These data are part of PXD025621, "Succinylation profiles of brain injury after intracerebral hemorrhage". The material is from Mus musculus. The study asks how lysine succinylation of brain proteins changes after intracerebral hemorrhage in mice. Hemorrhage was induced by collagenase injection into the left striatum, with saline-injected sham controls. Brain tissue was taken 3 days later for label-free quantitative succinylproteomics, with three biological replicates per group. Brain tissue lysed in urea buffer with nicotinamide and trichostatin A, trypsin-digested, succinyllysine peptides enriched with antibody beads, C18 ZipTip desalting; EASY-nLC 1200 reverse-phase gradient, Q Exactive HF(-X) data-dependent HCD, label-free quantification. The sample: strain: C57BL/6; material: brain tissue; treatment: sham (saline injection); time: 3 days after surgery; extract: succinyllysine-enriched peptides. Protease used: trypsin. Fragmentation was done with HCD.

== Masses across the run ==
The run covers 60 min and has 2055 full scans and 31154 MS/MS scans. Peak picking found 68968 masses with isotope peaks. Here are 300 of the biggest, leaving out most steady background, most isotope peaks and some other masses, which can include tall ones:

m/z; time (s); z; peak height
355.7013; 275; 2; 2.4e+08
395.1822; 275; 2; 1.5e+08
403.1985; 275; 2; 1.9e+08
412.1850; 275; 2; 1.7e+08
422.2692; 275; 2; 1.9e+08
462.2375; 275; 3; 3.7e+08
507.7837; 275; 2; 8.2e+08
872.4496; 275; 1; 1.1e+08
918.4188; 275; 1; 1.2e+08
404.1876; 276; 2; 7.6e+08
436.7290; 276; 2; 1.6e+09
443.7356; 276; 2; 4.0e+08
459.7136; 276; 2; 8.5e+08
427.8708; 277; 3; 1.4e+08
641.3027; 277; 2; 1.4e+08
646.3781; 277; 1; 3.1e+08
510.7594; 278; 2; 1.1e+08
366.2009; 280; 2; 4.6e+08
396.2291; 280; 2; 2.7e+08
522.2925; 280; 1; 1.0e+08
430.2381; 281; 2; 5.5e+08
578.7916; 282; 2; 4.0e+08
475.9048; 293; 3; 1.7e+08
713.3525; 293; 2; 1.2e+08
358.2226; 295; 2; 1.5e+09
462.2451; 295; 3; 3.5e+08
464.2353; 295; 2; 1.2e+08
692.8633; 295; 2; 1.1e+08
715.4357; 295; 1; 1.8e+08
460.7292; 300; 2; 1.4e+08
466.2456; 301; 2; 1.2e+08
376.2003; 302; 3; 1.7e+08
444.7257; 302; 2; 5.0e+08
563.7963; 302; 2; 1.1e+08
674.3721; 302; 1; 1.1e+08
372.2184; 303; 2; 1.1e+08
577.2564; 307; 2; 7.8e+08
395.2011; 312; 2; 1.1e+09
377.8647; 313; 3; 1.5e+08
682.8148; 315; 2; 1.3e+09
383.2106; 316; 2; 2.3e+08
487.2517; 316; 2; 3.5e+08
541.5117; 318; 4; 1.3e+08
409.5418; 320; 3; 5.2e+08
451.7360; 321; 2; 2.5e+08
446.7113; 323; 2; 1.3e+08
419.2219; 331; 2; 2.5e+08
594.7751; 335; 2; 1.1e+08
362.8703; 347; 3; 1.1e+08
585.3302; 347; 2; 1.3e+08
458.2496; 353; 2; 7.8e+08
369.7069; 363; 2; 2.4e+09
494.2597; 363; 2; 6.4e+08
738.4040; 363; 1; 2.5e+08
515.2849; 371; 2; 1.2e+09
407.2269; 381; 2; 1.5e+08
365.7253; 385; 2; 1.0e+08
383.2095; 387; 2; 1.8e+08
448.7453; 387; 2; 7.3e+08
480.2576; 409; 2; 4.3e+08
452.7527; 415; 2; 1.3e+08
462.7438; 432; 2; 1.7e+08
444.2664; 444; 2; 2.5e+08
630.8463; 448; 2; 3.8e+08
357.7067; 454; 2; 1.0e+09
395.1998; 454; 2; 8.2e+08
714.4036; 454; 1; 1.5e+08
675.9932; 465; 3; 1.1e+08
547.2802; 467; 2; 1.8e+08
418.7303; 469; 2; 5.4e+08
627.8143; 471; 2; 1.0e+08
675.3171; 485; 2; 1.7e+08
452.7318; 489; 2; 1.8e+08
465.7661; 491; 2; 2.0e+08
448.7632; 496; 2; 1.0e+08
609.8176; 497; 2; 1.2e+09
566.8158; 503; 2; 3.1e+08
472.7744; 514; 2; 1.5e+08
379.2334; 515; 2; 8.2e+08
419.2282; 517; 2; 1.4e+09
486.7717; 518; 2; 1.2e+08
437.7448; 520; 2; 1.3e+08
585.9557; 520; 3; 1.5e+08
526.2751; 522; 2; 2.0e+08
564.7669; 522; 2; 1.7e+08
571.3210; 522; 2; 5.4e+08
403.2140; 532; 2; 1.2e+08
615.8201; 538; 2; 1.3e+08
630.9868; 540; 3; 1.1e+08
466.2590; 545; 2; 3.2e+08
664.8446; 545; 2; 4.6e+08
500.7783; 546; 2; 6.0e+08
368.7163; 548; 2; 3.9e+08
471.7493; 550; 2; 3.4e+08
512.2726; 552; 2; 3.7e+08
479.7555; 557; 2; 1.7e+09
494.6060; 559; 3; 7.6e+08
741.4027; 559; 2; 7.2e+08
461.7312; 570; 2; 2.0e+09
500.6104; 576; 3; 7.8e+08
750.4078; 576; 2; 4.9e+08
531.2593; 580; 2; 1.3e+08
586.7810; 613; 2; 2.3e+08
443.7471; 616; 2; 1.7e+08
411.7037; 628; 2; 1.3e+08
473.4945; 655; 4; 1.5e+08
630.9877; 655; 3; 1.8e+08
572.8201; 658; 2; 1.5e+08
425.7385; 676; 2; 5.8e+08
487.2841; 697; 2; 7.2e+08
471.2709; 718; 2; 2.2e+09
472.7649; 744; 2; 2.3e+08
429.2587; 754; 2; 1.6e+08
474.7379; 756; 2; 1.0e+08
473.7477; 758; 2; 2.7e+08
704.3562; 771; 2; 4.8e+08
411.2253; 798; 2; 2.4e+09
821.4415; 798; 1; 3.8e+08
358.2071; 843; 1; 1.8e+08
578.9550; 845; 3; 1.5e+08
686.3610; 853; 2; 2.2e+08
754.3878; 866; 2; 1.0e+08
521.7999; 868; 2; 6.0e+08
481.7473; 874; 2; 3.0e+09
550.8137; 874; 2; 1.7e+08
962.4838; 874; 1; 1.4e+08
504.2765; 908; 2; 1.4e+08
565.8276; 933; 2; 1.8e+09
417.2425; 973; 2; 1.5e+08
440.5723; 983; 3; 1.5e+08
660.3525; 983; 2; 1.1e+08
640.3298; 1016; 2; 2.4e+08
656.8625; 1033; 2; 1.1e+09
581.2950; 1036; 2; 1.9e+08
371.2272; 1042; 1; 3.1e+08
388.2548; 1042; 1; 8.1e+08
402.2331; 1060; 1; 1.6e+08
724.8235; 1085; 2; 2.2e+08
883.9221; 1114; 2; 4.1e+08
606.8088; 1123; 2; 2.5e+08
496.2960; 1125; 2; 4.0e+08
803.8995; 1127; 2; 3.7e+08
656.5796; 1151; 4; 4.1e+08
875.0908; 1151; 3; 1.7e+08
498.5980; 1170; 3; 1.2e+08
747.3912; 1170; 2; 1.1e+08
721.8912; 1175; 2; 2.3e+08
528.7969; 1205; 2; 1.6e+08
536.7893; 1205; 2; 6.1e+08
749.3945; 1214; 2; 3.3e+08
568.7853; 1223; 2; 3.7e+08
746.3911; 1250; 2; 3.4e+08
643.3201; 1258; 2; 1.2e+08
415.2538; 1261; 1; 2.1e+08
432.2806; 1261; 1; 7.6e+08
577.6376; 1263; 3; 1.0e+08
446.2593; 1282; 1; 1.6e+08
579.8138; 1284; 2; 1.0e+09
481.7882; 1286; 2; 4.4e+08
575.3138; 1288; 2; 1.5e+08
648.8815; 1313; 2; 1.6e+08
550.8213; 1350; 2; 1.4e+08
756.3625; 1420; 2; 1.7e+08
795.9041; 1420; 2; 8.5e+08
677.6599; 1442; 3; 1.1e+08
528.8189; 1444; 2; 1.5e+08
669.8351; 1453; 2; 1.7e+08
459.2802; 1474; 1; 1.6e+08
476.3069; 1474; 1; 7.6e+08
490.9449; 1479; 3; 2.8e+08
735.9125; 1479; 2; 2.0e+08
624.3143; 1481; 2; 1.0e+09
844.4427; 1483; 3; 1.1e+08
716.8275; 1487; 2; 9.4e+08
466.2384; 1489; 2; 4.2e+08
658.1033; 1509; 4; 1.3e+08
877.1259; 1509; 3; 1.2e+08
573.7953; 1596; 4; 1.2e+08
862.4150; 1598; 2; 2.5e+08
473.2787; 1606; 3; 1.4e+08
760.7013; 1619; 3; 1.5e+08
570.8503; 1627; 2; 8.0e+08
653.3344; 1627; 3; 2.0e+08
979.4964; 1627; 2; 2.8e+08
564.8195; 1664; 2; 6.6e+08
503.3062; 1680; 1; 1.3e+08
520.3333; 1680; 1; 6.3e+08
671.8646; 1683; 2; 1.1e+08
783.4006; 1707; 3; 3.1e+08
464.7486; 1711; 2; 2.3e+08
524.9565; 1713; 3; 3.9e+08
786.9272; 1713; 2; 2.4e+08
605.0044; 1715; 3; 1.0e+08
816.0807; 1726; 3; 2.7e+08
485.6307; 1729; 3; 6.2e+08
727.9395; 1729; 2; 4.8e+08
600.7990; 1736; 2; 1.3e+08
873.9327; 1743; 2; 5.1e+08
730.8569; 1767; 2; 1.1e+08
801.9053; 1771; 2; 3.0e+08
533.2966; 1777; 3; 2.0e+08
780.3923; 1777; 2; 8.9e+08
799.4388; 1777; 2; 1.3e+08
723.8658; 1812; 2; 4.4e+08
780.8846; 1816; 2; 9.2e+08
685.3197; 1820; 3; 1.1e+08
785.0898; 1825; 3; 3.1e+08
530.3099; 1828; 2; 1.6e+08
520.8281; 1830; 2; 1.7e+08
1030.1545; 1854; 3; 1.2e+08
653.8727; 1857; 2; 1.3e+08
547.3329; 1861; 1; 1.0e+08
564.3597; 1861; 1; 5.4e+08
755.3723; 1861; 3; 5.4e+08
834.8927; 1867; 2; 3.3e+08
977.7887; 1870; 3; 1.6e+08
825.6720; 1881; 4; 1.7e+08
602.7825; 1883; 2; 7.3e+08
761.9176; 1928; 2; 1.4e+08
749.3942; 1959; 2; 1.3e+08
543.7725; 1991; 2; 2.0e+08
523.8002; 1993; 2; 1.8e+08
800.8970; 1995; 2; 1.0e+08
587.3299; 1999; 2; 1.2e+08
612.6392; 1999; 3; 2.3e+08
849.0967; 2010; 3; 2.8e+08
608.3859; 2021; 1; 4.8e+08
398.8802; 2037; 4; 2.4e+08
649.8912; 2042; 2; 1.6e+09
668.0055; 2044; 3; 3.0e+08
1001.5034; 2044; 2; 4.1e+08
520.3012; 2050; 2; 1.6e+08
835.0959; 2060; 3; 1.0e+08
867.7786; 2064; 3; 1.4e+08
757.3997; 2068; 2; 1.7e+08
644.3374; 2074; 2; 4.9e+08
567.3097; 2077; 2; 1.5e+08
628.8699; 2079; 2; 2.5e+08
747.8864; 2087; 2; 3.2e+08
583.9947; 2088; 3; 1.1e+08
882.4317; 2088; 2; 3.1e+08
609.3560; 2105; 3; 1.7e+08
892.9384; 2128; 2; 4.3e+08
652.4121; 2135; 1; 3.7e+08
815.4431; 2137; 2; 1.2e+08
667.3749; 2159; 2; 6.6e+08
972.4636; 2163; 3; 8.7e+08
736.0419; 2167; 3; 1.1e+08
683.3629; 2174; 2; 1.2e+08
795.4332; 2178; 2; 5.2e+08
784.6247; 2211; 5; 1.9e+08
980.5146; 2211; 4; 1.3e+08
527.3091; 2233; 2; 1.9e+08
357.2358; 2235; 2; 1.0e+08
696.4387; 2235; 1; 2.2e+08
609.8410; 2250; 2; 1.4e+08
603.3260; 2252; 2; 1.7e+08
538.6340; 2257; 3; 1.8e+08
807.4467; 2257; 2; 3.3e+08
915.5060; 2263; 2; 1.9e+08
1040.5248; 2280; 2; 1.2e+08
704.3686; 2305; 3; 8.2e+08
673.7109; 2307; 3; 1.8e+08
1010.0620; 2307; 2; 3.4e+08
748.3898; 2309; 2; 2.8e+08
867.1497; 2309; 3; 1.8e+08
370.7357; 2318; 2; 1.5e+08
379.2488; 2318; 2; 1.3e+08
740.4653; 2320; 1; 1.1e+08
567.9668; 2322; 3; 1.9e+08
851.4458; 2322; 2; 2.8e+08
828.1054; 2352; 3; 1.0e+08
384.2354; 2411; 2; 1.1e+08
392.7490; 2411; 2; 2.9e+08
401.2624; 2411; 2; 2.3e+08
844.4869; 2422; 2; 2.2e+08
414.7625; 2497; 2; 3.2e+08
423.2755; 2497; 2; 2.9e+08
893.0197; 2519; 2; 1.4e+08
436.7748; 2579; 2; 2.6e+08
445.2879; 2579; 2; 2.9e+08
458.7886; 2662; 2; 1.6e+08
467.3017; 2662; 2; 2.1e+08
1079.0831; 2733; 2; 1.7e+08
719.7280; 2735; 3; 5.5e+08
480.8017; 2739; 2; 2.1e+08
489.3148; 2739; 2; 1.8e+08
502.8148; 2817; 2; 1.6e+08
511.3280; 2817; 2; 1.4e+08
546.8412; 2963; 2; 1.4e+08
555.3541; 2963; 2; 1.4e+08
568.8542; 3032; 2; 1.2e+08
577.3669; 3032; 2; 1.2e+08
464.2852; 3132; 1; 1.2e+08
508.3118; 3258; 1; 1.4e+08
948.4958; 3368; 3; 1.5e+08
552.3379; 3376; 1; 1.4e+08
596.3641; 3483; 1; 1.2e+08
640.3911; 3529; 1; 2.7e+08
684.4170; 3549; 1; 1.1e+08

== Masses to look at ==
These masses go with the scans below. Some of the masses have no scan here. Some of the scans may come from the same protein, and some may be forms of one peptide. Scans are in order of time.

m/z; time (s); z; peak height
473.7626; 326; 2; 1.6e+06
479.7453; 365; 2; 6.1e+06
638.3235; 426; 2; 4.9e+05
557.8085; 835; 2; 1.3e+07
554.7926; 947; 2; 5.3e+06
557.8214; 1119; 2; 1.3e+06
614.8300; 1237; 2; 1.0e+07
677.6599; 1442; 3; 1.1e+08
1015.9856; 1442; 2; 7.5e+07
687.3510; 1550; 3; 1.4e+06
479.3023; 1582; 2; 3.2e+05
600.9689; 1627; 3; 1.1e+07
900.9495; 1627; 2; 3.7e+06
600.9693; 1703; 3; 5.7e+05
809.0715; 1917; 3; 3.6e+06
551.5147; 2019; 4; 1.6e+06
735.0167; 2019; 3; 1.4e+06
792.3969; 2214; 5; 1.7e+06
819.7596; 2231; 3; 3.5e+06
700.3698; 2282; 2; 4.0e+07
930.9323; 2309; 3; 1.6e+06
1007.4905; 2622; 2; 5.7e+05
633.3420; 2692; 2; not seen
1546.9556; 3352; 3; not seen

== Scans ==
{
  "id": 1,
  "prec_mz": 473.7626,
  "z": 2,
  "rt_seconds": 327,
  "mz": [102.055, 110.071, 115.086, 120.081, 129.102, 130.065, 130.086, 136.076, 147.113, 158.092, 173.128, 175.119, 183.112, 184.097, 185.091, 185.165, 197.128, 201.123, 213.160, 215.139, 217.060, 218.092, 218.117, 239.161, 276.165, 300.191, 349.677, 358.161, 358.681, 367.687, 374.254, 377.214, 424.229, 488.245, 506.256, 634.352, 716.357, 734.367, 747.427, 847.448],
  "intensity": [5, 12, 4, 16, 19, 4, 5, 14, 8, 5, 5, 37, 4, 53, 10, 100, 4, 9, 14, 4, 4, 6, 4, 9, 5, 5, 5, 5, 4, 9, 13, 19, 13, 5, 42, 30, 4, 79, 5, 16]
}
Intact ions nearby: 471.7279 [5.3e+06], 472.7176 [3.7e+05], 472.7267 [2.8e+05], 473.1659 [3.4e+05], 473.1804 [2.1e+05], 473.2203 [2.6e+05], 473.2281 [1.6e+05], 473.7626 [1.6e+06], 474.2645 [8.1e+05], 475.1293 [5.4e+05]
Rank 1: VIK(succ)ETTR
Confidence: almost certain
Protein: Mitochondrial carrier homolog 2 (Mtch2, Q791V5)
Fragment annotation: 175.12 is y_1, 276.17 is y_2, 377.21 is y_3, 506.26 is y_4, 734.37 is y_5, 367.69 is y_5 2+, 847.45 is y_6, 424.23 is y_6 2+, 213.16 is b_2, 158.09 is y_1-NH3, 488.25 is y_4-H2O, 716.36 is y_5-H2O, 358.68 is y_5-H2O 2+, 185.17 is a_2, 358.16 is internal K(succ)E, 102.06 is imm. E

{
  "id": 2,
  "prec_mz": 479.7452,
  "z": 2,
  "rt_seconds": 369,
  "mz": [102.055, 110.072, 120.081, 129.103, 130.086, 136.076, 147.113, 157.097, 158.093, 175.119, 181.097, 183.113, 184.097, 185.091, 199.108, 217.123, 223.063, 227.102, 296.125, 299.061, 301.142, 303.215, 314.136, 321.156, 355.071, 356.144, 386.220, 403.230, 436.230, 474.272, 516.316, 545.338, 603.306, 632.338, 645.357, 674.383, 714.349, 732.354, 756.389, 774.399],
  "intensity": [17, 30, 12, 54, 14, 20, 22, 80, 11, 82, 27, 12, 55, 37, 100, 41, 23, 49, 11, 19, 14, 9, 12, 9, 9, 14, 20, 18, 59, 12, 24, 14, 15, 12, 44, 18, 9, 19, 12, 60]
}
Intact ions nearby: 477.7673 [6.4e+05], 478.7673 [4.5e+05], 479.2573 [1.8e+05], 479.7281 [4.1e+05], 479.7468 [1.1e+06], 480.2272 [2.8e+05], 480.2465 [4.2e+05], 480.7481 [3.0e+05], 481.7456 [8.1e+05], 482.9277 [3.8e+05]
Rank 1: SPEEIK(succ)R
Confidence: almost certain
Protein: 3-mercaptopyruvate sulfurtransferase (Mpst, Q99J99)
Fragment annotation: 175.12 is y_1, 403.23 is y_2, 516.32 is y_3, 645.36 is y_4, 774.40 is y_5, 436.23 is y_6 2+, 185.09 is b_2, 314.14 is b_3, 158.09 is y_1-NH3, 756.39 is y_5-H2O, 296.13 is b_3-H2O, 157.10 is a_2, 199.11 is internal PE-CO, 227.10 is internal PE, 356.14 is internal PEE, 102.06 is imm. E

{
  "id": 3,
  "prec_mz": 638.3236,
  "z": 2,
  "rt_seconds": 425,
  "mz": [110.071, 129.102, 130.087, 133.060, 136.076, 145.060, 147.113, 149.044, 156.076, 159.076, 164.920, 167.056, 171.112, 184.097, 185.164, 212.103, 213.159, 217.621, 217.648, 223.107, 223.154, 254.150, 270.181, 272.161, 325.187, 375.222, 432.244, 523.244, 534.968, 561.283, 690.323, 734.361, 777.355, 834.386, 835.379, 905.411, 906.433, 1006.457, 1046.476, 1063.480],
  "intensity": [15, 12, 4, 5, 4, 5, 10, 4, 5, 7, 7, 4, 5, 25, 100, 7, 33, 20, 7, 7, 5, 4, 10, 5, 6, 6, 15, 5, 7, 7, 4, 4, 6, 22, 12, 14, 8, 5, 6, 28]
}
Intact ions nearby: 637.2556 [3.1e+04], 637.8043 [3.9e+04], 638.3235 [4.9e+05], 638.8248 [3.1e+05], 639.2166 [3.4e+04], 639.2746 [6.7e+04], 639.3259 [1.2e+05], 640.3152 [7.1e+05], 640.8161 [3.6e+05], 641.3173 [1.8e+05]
Rank 1: VLGTAGSEEGK(succ)K
Confidence: almost certain
Protein: Quinone oxidoreductase (Cryz, P47199)
Fragment annotation: 147.11 is y_1, 375.22 is y_2, 432.24 is y_3, 561.28 is y_4, 690.32 is y_5, 777.36 is y_6, 834.39 is y_7, 905.41 is y_8, 1006.46 is y_9, 1063.48 is y_10, 213.16 is b_2, 270.18 is b_3, 129.10 is y_1-H2O, 130.09 is y_1-NH3, 1046.48 is y_10-NH3, 523.24 is y_10-H2O 2+, 185.16 is a_2, 145.06 is internal GS, 159.08 is internal GT, 171.11 is internal LG, 254.15 is internal LGT-H2O, 272.16 is internal LGT

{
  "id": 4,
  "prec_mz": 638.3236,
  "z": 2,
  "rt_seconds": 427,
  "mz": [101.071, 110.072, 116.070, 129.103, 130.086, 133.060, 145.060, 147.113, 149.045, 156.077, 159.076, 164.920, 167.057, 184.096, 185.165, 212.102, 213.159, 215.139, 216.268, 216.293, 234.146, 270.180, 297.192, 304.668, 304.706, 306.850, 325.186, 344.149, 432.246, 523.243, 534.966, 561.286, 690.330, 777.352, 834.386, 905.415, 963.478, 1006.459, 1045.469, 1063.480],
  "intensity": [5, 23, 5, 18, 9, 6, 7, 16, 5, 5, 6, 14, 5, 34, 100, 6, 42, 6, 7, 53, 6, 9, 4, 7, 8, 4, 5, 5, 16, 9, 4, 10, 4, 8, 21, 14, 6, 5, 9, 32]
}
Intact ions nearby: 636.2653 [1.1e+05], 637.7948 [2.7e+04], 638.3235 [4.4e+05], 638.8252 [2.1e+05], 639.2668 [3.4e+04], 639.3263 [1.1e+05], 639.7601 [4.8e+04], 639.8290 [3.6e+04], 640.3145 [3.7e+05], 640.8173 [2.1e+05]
The same precursor as scan 3 and at about the same time. Shared peaks include scan 3's y_3, y_4, y_5, y_6, y_7, y_8, y_9 and y_10.
Rank 1: VLGTAGSEEGK(succ)K
Confidence: almost certain
Protein: Quinone oxidoreductase (Cryz, P47199)
Fragment annotation: 147.11 is y_1, 432.25 is y_3, 561.29 is y_4, 690.33 is y_5, 777.35 is y_6, 834.39 is y_7, 905.42 is y_8, 1006.46 is y_9, 1063.48 is y_10, 213.16 is b_2, 270.18 is b_3, 129.10 is y_1-H2O, 130.09 is y_1-NH3, 1045.47 is y_10-H2O, 523.24 is y_10-H2O 2+, 185.17 is a_2, 145.06 is internal GS, 159.08 is internal GT

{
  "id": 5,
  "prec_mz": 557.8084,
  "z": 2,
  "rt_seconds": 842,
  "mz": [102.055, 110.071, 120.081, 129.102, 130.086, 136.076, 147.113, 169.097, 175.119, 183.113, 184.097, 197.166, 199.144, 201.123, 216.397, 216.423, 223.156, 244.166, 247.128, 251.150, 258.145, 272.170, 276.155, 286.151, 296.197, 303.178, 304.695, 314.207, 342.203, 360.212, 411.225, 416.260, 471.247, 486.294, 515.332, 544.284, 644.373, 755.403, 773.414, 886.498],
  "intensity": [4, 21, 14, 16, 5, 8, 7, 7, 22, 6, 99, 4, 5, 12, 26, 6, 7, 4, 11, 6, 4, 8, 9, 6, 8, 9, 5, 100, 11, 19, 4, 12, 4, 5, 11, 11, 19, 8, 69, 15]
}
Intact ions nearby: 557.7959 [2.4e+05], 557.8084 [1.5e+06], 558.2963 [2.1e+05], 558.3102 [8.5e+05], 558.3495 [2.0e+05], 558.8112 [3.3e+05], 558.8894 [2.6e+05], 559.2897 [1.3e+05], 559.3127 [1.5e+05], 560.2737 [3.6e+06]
Rank 1: K(succ)IEEVIQR
Confidence: almost certain
Protein: Aldehyde dehydrogenase X, mitochondrial (Aldh1b1, Q9CZS1)
Fragment annotation: 175.12 is y_1, 303.18 is y_2, 416.26 is y_3, 515.33 is y_4, 644.37 is y_5, 773.41 is y_6, 886.50 is y_7, 342.20 is b_2, 471.25 is b_3, 286.15 is y_2-NH3, 755.40 is y_6-H2O, 201.12 is a_1, 314.21 is a_2, 102.06 is imm. E

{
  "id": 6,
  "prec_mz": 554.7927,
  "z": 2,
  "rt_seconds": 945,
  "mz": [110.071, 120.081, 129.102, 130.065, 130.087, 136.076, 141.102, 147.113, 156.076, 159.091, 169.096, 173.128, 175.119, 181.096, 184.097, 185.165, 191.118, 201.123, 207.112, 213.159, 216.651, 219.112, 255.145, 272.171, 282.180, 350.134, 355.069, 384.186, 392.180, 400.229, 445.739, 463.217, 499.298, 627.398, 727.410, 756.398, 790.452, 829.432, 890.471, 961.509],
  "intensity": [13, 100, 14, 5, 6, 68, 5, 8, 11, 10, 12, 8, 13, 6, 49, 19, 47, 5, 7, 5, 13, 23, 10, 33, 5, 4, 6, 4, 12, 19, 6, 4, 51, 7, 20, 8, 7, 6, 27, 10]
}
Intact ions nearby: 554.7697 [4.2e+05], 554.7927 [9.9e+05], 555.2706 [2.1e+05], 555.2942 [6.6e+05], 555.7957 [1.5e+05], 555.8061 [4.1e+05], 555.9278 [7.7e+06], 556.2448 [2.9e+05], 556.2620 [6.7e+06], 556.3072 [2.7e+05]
Rank 1: FAYK(succ)VQPR
Confidence: almost certain
Protein: Mitochondrial pyruvate carrier 1 (Mpc1, P63030)
Fragment annotation: 175.12 is y_1, 272.17 is y_2, 400.23 is y_3, 499.30 is y_4, 727.41 is y_5, 890.47 is y_6, 445.74 is y_6 2+, 961.51 is y_7, 219.11 is b_2, 255.15 is y_2-NH3, 191.12 is a_2, 392.18 is internal YK(succ), 463.22 is internal AYK(succ), 120.08 is imm. F, 136.08 is imm. Y

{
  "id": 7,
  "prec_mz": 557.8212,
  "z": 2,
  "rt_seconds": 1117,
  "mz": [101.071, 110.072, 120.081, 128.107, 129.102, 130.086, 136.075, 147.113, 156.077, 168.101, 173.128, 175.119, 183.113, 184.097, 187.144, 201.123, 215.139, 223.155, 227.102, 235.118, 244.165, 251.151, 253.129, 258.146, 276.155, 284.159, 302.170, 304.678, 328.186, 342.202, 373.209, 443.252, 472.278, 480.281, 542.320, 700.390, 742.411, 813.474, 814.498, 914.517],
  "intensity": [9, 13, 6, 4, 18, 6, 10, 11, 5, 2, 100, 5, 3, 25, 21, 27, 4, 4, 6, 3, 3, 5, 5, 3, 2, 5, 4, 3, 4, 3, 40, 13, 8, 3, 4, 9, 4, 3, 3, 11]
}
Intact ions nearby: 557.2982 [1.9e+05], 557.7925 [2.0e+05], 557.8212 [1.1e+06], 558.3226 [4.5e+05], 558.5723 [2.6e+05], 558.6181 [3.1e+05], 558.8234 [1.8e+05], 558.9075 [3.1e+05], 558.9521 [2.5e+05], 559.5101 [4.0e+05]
Rank 1: TVTIK(succ)VPEK
Confidence: almost certain
Protein: Aldehyde dehydrogenase X, mitochondrial (Aldh1b1, Q9CZS1)
Fragment annotation: 147.11 is y_1, 276.16 is y_2, 373.21 is y_3, 472.28 is y_4, 700.39 is y_5, 813.47 is y_6, 914.52 is y_7, 201.12 is b_2, 302.17 is b_3, 129.10 is y_1-H2O, 130.09 is y_1-NH3, 258.15 is y_2-H2O, 183.11 is b_2-H2O, 284.16 is b_3-H2O, 173.13 is a_2, 187.14 is internal TI-CO, 215.14 is internal TI, 227.10 is internal PE, 328.19 is internal K(succ)V, 342.20 is internal IK(succ), 443.25 is internal TIK(succ), 542.32 is internal VTIK(succ)

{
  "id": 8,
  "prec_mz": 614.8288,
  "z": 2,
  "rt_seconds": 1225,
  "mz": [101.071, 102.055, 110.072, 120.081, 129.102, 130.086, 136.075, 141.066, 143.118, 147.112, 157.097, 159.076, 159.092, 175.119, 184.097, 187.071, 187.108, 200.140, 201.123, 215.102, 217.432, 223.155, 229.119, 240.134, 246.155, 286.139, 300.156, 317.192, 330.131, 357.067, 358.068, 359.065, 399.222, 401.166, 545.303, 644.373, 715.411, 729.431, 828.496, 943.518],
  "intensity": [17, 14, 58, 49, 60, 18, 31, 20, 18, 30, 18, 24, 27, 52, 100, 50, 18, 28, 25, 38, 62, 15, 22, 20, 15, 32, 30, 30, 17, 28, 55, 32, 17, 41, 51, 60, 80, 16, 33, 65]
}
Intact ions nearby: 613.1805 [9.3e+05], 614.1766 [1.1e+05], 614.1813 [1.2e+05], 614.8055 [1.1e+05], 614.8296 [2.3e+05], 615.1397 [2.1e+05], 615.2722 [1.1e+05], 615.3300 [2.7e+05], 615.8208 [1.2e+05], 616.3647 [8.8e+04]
Rank 1: ADVDLAVK(succ)AAR
Confidence: almost certain
Protein: Aldehyde dehydrogenase X, mitochondrial (Aldh1b1, Q9CZS1)
Fragment annotation: 175.12 is y_1, 246.16 is y_2, 317.19 is y_3, 545.30 is y_4, 644.37 is y_5, 715.41 is y_6, 828.50 is y_7, 943.52 is y_8, 187.07 is b_2, 286.14 is b_3, 401.17 is b_4, 159.08 is a_2, 300.16 is internal DLA, 330.13 is internal DVD, 399.22 is internal AVK(succ)

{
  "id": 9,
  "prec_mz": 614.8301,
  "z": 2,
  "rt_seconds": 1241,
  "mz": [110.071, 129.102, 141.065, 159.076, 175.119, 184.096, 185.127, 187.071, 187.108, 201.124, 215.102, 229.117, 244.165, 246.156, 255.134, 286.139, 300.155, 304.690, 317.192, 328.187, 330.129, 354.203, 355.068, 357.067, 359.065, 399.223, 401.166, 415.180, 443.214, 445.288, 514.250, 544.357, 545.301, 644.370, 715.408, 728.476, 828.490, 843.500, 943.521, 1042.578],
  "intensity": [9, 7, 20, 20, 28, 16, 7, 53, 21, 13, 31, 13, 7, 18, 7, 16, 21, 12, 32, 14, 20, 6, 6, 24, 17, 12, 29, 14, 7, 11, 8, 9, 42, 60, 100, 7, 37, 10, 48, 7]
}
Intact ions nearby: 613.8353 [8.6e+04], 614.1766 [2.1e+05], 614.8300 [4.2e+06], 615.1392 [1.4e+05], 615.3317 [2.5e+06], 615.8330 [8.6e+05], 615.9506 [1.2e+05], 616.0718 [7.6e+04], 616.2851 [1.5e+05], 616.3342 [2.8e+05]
The same precursor as scan 8 and at about the same time. Shared peaks include that scan's y_1, y_2, y_3, y_4, y_5, y_6, y_7 and y_8.
Rank 1: ADVDLAVK(succ)AAR
Confidence: almost certain
Protein: Aldehyde dehydrogenase X, mitochondrial (Aldh1b1, Q9CZS1)
Fragment annotation: 175.12 is y_1, 246.16 is y_2, 317.19 is y_3, 545.30 is y_4, 644.37 is y_5, 715.41 is y_6, 828.49 is y_7, 943.52 is y_8, 1042.58 is y_9, 187.07 is b_2, 286.14 is b_3, 401.17 is b_4, 514.25 is b_5, 159.08 is a_2, 185.13 is internal LA, 187.11 is internal DV-CO, 201.12 is internal DL-CO, 215.10 is internal DV, 229.12 is internal DL, 300.16 is internal K(succ)A, 328.19 is internal VK(succ), 330.13 is internal DVD, 399.22 is internal AVK(succ), 443.21 is internal DVDL

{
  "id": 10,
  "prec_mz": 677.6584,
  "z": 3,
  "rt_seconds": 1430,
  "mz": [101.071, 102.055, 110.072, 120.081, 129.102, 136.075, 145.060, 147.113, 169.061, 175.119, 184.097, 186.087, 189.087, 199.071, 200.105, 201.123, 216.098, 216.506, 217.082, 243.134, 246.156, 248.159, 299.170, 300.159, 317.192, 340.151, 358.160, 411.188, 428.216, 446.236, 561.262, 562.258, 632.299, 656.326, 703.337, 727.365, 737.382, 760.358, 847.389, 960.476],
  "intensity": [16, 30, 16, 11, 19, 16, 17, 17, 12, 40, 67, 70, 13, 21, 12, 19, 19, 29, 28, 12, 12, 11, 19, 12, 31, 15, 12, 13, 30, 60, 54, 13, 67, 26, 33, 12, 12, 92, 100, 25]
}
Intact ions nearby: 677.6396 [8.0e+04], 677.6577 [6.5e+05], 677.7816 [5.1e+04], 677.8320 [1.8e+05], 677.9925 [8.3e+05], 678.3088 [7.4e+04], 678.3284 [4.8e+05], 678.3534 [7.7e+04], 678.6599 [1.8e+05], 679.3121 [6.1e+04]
Rank 1: ANLEK(succ)AQSELSGAADEAAR
Confidence: almost certain
Protein: ATP synthase F(1) complex subunit delta, mitochondrial (Atp5f1d, Q9D3D9)
Fragment annotation: 175.12 is y_1, 246.16 is y_2, 317.19 is y_3, 446.24 is y_4, 561.26 is y_5, 632.30 is y_6, 703.34 is y_7, 760.36 is y_8, 847.39 is y_9, 960.48 is y_10, 186.09 is b_2, 299.17 is b_3, 428.22 is b_4, 656.33 is b_5, 727.37 is b_6, 169.06 is b_2-NH3, 411.19 is b_4-NH3, 145.06 is internal SG, 189.09 is internal SE-CO, 199.07 is internal SE-H2O, 200.11 is internal AQ, 201.12 is internal LS, 216.10 is internal QS, 217.08 is internal SE, 243.13 is internal LE, 340.15 is internal EK(succ)-H2O, 358.16 is internal EK(succ), 101.07 is imm. Q, 102.06 is imm. E

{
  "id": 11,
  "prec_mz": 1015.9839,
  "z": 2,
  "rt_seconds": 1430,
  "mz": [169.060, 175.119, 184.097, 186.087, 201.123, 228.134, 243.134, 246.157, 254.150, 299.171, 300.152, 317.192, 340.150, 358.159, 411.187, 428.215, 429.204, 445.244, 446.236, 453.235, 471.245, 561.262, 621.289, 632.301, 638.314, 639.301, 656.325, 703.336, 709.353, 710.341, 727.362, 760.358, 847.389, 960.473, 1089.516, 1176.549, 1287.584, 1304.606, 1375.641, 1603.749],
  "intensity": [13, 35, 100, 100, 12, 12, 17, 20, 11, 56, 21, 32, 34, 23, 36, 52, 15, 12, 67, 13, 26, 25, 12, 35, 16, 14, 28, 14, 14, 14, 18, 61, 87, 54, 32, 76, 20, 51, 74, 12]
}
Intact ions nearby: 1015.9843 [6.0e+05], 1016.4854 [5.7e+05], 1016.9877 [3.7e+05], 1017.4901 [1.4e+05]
The same neutral mass as scan 10, in a different charge state and at about the same time. Recurring here: that scan's y_3, y_4, y_5, y_6, y_7, y_8, y_9 and y_10.
Rank 1: ANLEK(succ)AQSELSGAADEAAR
Confidence: almost certain
Protein: ATP synthase F(1) complex subunit delta, mitochondrial (Atp5f1d, Q9D3D9)
Fragment annotation: 175.12 is y_1, 246.16 is y_2, 317.19 is y_3, 446.24 is y_4, 561.26 is y_5, 632.30 is y_6, 703.34 is y_7, 760.36 is y_8, 847.39 is y_9, 960.47 is y_10, 1089.52 is y_11, 1176.55 is y_12, 1304.61 is y_13, 1375.64 is y_14, 1603.75 is y_15, 186.09 is b_2, 299.17 is b_3, 428.22 is b_4, 656.33 is b_5, 727.36 is b_6, 429.20 is y_4-NH3, 1287.58 is y_13-NH3, 169.06 is b_2-NH3, 411.19 is b_4-NH3, 638.31 is b_5-H2O, 639.30 is b_5-NH3, 709.35 is b_6-H2O, 710.34 is b_6-NH3, 201.12 is internal LS, 228.13 is internal NL, 243.13 is internal LE, 340.15 is internal EK(succ)-H2O, 358.16 is internal EK(succ), 453.24 is internal LEK(succ)-H2O, 471.25 is internal LEK(succ)

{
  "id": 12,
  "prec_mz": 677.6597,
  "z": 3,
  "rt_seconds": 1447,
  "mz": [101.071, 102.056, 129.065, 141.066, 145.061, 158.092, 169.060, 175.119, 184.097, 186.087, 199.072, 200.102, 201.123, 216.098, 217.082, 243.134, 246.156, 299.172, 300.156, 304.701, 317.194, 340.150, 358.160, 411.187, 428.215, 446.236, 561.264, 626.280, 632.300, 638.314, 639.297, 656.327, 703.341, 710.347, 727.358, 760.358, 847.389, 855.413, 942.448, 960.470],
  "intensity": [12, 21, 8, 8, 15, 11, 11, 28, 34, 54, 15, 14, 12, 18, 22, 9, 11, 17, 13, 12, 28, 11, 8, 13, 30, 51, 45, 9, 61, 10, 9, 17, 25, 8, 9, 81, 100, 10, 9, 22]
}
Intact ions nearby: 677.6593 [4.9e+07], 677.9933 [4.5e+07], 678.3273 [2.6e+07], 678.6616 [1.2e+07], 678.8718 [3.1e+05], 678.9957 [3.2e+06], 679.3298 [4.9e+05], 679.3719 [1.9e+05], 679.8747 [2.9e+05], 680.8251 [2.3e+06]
Same precursor as scan 10 and at about the same time. The peaks in common include that scan's y_3, y_4, y_5, y_6, y_7, y_8, y_9 and y_10.
Rank 1: ANLEK(succ)AQSELSGAADEAAR
Confidence: almost certain
Protein: ATP synthase F(1) complex subunit delta, mitochondrial (Atp5f1d, Q9D3D9)
Fragment annotation: 175.12 is y_1, 246.16 is y_2, 317.19 is y_3, 446.24 is y_4, 561.26 is y_5, 632.30 is y_6, 703.34 is y_7, 760.36 is y_8, 847.39 is y_9, 960.47 is y_10, 186.09 is b_2, 299.17 is b_3, 428.22 is b_4, 656.33 is b_5, 727.36 is b_6, 855.41 is b_7, 942.45 is b_8, 169.06 is b_2-NH3, 411.19 is b_4-NH3, 638.31 is b_5-H2O, 639.30 is b_5-NH3, 158.09 is a_2, 129.07 is internal GA, 145.06 is internal SG, 199.07 is internal SE-H2O, 200.10 is internal AQ, 201.12 is internal LS, 216.10 is internal QS, 217.08 is internal SE, 243.13 is internal LE, 300.16 is internal K(succ)A, 340.15 is internal EK(succ)-H2O, 358.16 is internal EK(succ), 101.07 is imm. Q, 102.06 is imm. E

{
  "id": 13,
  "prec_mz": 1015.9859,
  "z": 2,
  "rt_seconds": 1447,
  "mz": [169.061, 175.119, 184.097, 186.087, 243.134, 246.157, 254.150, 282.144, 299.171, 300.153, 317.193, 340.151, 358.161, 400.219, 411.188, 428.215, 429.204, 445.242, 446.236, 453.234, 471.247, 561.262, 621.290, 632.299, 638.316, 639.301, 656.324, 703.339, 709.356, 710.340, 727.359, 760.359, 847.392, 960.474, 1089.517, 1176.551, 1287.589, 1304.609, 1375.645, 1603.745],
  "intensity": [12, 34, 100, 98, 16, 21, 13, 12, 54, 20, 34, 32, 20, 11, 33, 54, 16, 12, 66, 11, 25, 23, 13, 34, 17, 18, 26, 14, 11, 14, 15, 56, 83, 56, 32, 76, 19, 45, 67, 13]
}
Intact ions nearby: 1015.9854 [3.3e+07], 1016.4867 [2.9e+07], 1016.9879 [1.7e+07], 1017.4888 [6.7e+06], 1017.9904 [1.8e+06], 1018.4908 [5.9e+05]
The same neutral mass as scan 12, in a different charge state and at about the same time. Recurring here: that scan's y_3, y_4, y_5, y_6, y_7, y_8, y_9 and y_10.
Rank 1: ANLEK(succ)AQSELSGAADEAAR
Confidence: almost certain
Protein: ATP synthase F(1) complex subunit delta, mitochondrial (Atp5f1d, Q9D3D9)
Fragment annotation: 175.12 is y_1, 246.16 is y_2, 317.19 is y_3, 446.24 is y_4, 561.26 is y_5, 632.30 is y_6, 703.34 is y_7, 760.36 is y_8, 847.39 is y_9, 960.47 is y_10, 1089.52 is y_11, 1176.55 is y_12, 1304.61 is y_13, 1375.65 is y_14, 1603.75 is y_15, 186.09 is b_2, 299.17 is b_3, 428.22 is b_4, 656.32 is b_5, 727.36 is b_6, 429.20 is y_4-NH3, 1287.59 is y_13-NH3, 169.06 is b_2-NH3, 282.14 is b_3-NH3, 411.19 is b_4-NH3, 638.32 is b_5-H2O, 639.30 is b_5-NH3, 709.36 is b_6-H2O, 710.34 is b_6-NH3, 400.22 is a_4, 243.13 is internal LE, 340.15 is internal EK(succ)-H2O, 358.16 is internal EK(succ), 453.23 is internal LEK(succ)-H2O, 471.25 is internal LEK(succ)

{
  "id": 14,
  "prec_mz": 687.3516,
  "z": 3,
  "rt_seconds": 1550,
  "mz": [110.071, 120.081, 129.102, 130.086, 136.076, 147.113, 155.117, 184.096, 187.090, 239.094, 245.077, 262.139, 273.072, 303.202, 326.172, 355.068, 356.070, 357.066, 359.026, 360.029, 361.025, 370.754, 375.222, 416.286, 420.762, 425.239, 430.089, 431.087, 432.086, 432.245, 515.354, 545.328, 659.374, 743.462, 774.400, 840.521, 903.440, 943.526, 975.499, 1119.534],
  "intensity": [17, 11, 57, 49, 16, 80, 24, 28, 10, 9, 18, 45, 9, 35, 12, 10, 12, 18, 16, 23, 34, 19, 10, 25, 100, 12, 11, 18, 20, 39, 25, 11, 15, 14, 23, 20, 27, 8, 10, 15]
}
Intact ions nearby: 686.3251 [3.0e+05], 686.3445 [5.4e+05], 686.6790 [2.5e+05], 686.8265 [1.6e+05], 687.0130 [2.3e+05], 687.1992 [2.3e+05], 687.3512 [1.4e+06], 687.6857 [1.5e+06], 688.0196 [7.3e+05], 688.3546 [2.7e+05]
Rank 1: not identified

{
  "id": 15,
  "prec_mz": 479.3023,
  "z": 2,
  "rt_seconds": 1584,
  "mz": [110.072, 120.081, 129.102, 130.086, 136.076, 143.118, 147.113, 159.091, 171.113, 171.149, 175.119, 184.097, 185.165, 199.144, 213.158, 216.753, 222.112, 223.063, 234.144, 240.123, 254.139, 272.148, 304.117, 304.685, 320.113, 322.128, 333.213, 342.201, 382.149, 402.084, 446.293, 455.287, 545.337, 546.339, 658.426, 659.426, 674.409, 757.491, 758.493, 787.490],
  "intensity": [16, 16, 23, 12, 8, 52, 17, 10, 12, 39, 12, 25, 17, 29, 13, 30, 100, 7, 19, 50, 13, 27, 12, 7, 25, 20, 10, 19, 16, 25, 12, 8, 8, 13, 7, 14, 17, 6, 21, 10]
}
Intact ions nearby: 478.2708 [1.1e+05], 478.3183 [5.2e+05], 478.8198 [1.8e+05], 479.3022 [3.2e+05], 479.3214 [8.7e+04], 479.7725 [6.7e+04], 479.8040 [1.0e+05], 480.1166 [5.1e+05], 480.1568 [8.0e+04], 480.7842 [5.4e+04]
Rank 1: GLIK(succ)LVSK
Confidence: almost certain
Protein: Small ribosomal subunit protein eS25 (Rps25, P62852)
Fragment annotation: 147.11 is y_1, 234.14 is y_2, 333.21 is y_3, 446.29 is y_4, 674.41 is y_5, 787.49 is y_6, 171.11 is b_2, 129.10 is y_1-H2O, 130.09 is y_1-NH3, 304.69 is b_5-NH3 2+, 143.12 is a_2, 455.29 is internal LIK(succ)

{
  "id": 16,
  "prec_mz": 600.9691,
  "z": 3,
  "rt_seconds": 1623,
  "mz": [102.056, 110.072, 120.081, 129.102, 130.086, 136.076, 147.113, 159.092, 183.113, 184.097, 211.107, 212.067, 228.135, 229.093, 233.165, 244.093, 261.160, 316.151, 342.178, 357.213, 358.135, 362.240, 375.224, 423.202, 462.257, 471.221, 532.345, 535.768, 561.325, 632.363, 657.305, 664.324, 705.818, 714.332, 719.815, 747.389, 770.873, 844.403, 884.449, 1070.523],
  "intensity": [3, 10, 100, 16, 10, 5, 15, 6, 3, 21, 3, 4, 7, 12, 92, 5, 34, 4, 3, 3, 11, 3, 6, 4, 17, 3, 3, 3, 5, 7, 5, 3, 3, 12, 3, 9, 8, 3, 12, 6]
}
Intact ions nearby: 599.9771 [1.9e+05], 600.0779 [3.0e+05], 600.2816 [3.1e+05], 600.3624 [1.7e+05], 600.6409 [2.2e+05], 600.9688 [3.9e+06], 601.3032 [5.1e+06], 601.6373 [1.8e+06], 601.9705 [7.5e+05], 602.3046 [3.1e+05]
Rank 1: LFINNEWHDAVSK(succ)K
Confidence: almost certain
Protein: Aldehyde dehydrogenase X, mitochondrial (Aldh1b1, Q9CZS1)
Fragment annotation: 147.11 is y_1, 375.22 is y_2, 462.26 is y_3, 561.33 is y_4, 632.36 is y_5, 747.39 is y_6, 884.45 is y_7, 1070.52 is y_8, 535.77 is y_8 2+, 657.31 is y_10 2+, 714.33 is y_11 2+, 770.87 is y_12 2+, 844.40 is y_13 2+, 261.16 is b_2, 129.10 is y_1-H2O, 130.09 is y_1-NH3, 357.21 is y_2-H2O, 705.82 is y_11-NH3 2+, 233.17 is a_2, 228.14 is internal IN, 229.09 is internal NN, 244.09 is internal NE, 316.15 is internal SK(succ), 342.18 is internal INN, 358.14 is internal NNE, 423.20 is internal HDAV, 471.22 is internal INNE, 102.06 is imm. E, 110.07 is imm. H, 120.08 is imm. F, 159.09 is imm. W

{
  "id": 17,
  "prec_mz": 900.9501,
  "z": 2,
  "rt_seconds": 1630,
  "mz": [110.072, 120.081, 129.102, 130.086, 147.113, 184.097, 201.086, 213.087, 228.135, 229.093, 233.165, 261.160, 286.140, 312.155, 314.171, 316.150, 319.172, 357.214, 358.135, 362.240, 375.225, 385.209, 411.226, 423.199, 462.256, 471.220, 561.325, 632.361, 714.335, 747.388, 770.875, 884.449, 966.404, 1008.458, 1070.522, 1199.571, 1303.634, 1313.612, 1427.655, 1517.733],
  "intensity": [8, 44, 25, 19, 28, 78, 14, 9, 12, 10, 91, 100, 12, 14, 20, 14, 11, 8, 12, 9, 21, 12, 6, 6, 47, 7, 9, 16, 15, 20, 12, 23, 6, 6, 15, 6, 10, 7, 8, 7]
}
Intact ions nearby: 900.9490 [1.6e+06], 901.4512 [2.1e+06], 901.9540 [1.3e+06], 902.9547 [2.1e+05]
The same neutral mass as scan 16, at another charge and at about the same time. Recurring here: scan 16's y_3, y_4, y_5, y_6, y_7, y_8, y_11 2+ and y_12 2+.
Rank 1: LFINNEWHDAVSK(succ)K
Confidence: almost certain
Protein: Aldehyde dehydrogenase X, mitochondrial (Aldh1b1, Q9CZS1)
Fragment annotation: 147.11 is y_1, 375.23 is y_2, 462.26 is y_3, 561.33 is y_4, 632.36 is y_5, 747.39 is y_6, 884.45 is y_7, 1070.52 is y_8, 1199.57 is y_9, 1313.61 is y_10, 1427.66 is y_11, 714.34 is y_11 2+, 770.88 is y_12 2+, 261.16 is b_2, 129.10 is y_1-H2O, 130.09 is y_1-NH3, 357.21 is y_2-H2O, 233.17 is a_2, 228.14 is internal IN, 229.09 is internal NN, 286.14 is internal DAV, 316.15 is internal SK(succ), 358.14 is internal NNE, 423.20 is internal HDAV, 471.22 is internal INNE, 110.07 is imm. H, 120.08 is imm. F

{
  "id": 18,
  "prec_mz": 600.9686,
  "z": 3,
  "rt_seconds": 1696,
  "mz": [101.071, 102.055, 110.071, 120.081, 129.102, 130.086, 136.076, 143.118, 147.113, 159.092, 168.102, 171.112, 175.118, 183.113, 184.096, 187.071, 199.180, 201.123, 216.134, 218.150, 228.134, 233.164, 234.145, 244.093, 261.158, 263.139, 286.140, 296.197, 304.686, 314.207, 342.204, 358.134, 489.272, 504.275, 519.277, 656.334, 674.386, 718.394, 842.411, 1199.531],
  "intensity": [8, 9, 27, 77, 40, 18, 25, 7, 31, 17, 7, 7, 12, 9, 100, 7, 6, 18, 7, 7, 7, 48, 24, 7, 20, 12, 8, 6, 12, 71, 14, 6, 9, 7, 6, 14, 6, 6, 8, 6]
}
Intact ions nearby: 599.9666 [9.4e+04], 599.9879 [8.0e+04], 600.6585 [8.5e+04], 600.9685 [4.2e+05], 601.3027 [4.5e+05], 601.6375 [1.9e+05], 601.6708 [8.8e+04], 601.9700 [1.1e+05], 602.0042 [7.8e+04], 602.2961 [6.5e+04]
Rank 1: K(succ)LFINNEWHDAVSK
Confidence: highly likely
Protein: Aldehyde dehydrogenase X, mitochondrial (Aldh1b1, Q9CZS1)
Fragment annotation: 147.11 is y_1, 234.15 is y_2, 519.28 is y_5, 656.33 is y_6, 842.41 is y_7, 1199.53 is y_10, 342.20 is b_2, 489.27 is b_3, 129.10 is y_1-H2O, 130.09 is y_1-NH3, 216.13 is y_2-H2O, 201.12 is a_1, 314.21 is a_2, 143.12 is internal AV-CO, 171.11 is internal AV, 187.07 is internal DA, 228.13 is internal IN, 233.16 is internal LF-CO, 244.09 is internal NE, 261.16 is internal LF, 286.14 is internal DAV, 358.13 is internal NNE, 102.06 is imm. E, 110.07 is imm. H, 120.08 is imm. F, 159.09 is imm. W

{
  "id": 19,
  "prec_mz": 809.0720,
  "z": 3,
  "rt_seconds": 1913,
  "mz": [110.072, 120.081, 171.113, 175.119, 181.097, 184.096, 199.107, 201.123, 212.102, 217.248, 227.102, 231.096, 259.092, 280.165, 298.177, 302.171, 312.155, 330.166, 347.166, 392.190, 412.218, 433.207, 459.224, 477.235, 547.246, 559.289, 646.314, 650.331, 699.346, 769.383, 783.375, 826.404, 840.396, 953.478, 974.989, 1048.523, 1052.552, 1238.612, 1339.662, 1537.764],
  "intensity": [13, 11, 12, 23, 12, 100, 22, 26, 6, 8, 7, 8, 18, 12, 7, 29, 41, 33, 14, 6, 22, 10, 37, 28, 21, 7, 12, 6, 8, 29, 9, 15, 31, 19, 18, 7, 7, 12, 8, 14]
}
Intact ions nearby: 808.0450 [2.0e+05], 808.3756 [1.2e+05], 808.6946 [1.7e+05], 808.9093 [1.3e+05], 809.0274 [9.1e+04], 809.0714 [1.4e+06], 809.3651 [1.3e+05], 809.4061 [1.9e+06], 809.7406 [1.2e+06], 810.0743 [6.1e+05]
Rank 1: K(succ)TFPTVNPTTGEVIGHVAEGDR
Confidence: almost certain
Protein: Aldehyde dehydrogenase X, mitochondrial (Aldh1b1, Q9CZS1)
Fragment annotation: 175.12 is y_1, 347.17 is y_3, 547.25 is y_5, 646.31 is y_6, 783.38 is y_7, 392.19 is y_7 2+, 840.40 is y_8, 953.48 is y_9, 1052.55 is y_10, 1238.61 is y_12, 1339.66 is y_13, 1537.76 is y_15, 769.38 is y_15 2+, 826.40 is y_16 2+, 974.99 is y_19 2+, 650.33 is y_19 3+, 1048.52 is y_20 2+, 330.17 is b_2, 477.24 is b_3, 312.16 is b_2-H2O, 459.22 is b_3-H2O, 201.12 is a_1, 302.17 is a_2, 171.11 is internal IG, 181.10 is internal PT-H2O, 199.11 is internal PT, 212.10 is internal NP, 280.17 is internal PTV-H2O, 298.18 is internal PTV, 412.22 is internal PTVN, 110.07 is imm. H, 120.08 is imm. F

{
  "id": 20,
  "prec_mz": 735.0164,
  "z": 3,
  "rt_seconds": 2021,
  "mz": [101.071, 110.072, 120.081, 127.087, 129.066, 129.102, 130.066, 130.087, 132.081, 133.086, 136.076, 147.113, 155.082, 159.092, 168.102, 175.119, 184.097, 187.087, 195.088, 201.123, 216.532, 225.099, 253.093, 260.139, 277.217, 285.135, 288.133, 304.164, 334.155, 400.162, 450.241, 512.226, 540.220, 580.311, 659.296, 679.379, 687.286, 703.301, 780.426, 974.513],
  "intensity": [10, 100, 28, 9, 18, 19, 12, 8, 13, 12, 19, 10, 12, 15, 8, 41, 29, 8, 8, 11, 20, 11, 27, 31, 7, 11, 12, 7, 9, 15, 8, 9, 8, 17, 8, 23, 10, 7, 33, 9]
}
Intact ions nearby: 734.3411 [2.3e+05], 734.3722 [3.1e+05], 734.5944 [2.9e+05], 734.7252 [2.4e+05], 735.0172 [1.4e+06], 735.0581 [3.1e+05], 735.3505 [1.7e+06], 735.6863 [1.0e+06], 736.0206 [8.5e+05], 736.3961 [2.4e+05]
Rank 1: TWDHFWLNEGHTVYLER
Confidence: almost certain
Protein: Leukotriene A-4 hydrolase (Lta4h, P24527)
Fragment annotation: 175.12 is y_1, 304.16 is y_2, 580.31 is y_4, 679.38 is y_5, 780.43 is y_6, 974.51 is y_8, 288.13 is b_2, 540.22 is b_4, 687.29 is b_5, 450.24 is y_7-H2O 2+, 703.30 is b_11-H2O 2+, 260.14 is a_2, 512.23 is a_4, 659.30 is a_5, 195.09 is internal GH, 201.12 is internal TV, 225.10 is internal DH-CO, 253.09 is internal DH, 285.14 is internal HF, 334.16 is internal FW, 400.16 is internal DHF, 110.07 is imm. H, 120.08 is imm. F, 136.08 is imm. Y, 159.09 is imm. W

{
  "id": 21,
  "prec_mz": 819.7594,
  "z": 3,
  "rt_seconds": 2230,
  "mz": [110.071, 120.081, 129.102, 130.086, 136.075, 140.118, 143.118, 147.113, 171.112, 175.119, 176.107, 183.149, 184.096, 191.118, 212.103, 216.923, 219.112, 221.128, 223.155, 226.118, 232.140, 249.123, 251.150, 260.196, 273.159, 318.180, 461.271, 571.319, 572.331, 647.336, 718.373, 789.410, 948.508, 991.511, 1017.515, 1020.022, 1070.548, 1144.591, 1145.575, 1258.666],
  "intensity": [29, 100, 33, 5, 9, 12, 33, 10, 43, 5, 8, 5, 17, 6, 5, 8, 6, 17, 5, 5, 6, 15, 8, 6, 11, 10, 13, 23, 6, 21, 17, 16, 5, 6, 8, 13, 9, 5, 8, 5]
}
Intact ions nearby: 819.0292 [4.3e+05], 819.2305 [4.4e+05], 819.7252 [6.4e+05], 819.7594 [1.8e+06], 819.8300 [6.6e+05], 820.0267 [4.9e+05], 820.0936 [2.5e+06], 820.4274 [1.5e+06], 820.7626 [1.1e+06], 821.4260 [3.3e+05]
Rank 1: VAFTGSTEVGHLIQK(succ)AAGESNLK
Confidence: almost certain
Protein: Aldehyde dehydrogenase X, mitochondrial (Aldh1b1, Q9CZS1)
Fragment annotation: 147.11 is y_1, 260.20 is y_2, 461.27 is y_4, 647.34 is y_6, 718.37 is y_7, 789.41 is y_8, 1017.52 is y_9, 1145.58 is y_10, 1258.67 is y_11, 991.51 is y_18 2+, 1020.02 is y_19 2+, 1070.55 is y_20 2+, 171.11 is b_2, 318.18 is b_3, 129.10 is y_1-H2O, 130.09 is y_1-NH3, 143.12 is a_2, 191.12 is internal AF-CO, 219.11 is internal AF, 221.13 is internal FT-CO, 223.16 is internal HL-CO, 249.12 is internal FT, 251.15 is internal HL, 110.07 is imm. H, 120.08 is imm. F

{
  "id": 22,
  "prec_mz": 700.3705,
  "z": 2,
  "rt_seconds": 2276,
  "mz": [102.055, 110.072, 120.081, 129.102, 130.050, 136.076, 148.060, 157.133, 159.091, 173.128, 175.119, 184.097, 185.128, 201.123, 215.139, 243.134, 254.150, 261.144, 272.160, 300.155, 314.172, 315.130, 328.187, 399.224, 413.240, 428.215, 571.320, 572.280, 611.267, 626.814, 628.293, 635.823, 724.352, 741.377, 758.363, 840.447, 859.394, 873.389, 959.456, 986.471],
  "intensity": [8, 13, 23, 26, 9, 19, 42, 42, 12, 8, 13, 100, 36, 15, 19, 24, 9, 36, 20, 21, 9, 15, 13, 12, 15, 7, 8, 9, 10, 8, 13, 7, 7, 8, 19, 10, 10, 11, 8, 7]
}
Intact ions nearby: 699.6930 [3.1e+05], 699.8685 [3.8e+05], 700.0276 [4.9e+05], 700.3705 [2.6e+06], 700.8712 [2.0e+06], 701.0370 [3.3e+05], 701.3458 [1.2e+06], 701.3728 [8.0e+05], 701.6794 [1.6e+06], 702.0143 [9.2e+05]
Rank 1: IEANEALVK(succ)ALE
Confidence: almost certain
Protein: ATP synthase F(1) complex subunit delta, mitochondrial (Atp5f1d, Q9D3D9)
Fragment annotation: 148.06 is y_1, 261.14 is y_2, 243.13 is b_2, 314.17 is b_3, 428.22 is b_4, 628.29 is b_6, 741.38 is b_7, 840.45 is b_8, 130.05 is y_1-H2O, 413.24 is y_7-H2O 2+, 611.27 is b_6-NH3, 724.35 is b_7-NH3, 215.14 is a_2, 315.13 is internal EAN, 399.22 is internal VK(succ)A, 102.06 is imm. E

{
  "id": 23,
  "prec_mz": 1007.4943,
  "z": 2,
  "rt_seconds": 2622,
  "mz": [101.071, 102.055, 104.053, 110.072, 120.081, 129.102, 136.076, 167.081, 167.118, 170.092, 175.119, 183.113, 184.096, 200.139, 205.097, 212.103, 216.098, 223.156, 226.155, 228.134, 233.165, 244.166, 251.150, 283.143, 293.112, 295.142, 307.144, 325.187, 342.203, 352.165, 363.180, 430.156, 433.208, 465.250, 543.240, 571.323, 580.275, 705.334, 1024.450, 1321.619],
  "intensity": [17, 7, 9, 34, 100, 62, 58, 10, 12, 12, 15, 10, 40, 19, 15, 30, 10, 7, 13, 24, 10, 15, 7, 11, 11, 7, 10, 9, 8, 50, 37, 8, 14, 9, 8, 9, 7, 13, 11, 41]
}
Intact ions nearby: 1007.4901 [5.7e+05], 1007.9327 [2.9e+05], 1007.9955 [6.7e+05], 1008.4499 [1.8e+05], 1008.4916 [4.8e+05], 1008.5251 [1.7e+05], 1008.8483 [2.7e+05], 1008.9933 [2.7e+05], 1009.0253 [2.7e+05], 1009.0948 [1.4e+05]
Rank 1: GFFIK(succ)PTVFGDVQDGMR
Confidence: almost certain
Protein: Aldehyde dehydrogenase X, mitochondrial (Aldh1b1, Q9CZS1)
Fragment annotation: 175.12 is y_1, 363.18 is y_3, 705.33 is y_6, 1024.45 is y_9, 1321.62 is y_12, 205.10 is b_2, 352.17 is b_3, 465.25 is b_4, 101.07 is imm. Q, 104.05 is imm. M, 120.08 is imm. F

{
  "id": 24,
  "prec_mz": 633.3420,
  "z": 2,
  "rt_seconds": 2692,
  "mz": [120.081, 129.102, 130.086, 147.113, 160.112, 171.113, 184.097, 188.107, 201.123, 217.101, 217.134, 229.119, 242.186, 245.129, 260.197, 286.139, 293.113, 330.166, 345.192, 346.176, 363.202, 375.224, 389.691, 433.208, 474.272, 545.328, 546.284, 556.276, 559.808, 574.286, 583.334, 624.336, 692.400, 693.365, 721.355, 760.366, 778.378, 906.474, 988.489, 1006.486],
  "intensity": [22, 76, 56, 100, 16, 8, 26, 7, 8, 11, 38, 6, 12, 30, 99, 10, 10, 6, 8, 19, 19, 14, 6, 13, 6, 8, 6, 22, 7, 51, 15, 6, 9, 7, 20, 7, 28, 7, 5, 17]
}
Rank 1: no peptide assigned

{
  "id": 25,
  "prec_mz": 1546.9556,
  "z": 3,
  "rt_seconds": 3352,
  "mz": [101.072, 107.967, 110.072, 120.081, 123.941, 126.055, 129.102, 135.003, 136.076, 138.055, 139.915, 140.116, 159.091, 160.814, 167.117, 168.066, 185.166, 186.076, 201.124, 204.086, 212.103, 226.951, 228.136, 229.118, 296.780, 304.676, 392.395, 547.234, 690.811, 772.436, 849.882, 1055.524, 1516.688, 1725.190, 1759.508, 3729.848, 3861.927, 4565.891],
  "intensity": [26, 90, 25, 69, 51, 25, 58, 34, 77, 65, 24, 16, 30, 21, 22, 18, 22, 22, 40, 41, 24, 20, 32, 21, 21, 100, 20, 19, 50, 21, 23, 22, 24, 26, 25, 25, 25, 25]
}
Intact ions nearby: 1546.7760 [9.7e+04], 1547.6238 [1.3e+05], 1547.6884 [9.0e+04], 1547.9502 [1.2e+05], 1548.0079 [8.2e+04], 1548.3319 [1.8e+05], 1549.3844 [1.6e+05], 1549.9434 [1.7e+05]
Rank 1: unassigned

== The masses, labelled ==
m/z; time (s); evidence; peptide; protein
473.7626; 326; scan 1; VIK(succ)ETTR; Mtch2
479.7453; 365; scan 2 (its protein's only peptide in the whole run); SPEEIK(succ)R; Mpst (rests on one peptide)
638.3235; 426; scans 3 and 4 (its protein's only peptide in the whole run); VLGTAGSEEGK(succ)K; Cryz (rests on one peptide)
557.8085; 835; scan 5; K(succ)IEEVIQR; Aldh1b1
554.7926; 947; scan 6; FAYK(succ)VQPR; Mpc1
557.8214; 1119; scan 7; TVTIK(succ)VPEK; Aldh1b1
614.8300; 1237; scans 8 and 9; ADVDLAVK(succ)AAR; Aldh1b1
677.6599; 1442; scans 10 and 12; ANLEK(succ)AQSELSGAADEAAR; Atp5f1d
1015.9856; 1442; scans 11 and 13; ANLEK(succ)AQSELSGAADEAAR; Atp5f1d
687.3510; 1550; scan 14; unknown; -
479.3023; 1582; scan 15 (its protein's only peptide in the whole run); GLIK(succ)LVSK; Rps25 (rests on one peptide)
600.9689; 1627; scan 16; LFINNEWHDAVSK(succ)K; Aldh1b1
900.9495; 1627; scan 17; LFINNEWHDAVSK(succ)K; Aldh1b1
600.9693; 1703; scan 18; K(succ)LFINNEWHDAVSK; Aldh1b1
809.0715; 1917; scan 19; K(succ)TFPTVNPTTGEVIGHVAEGDR; Aldh1b1
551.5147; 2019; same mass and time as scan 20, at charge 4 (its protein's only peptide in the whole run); TWDHFWLNEGHTVYLER; Lta4h (rests on one peptide)
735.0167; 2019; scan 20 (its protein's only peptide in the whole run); TWDHFWLNEGHTVYLER; Lta4h (rests on one peptide)
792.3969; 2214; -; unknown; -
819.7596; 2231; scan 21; VAFTGSTEVGHLIQK(succ)AAGESNLK; Aldh1b1
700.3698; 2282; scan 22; IEANEALVK(succ)ALE; Atp5f1d
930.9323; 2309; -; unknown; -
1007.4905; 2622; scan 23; GFFIK(succ)PTVFGDVQDGMR; Aldh1b1
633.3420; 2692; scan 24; unknown; -
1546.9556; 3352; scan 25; unknown; -

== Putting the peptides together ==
- Scans 5, 7, 8, 9, 16, 17, 18, 19, 21 and 23: 8 peptides of Aldehyde dehydrogenase X, mitochondrial (Aldh1b1, Q9CZS1). These scans cover residues 40-86, 260-282, 397-413, 431-438 and 509-517 of its 519 residues.
- Scans 10, 11, 12, 13 and 22: 2 peptides of ATP synthase F(1) complex subunit delta, mitochondrial (Atp5f1d, Q9D3D9). These scans cover residues 132-150 and 157-168 of its 168 residues.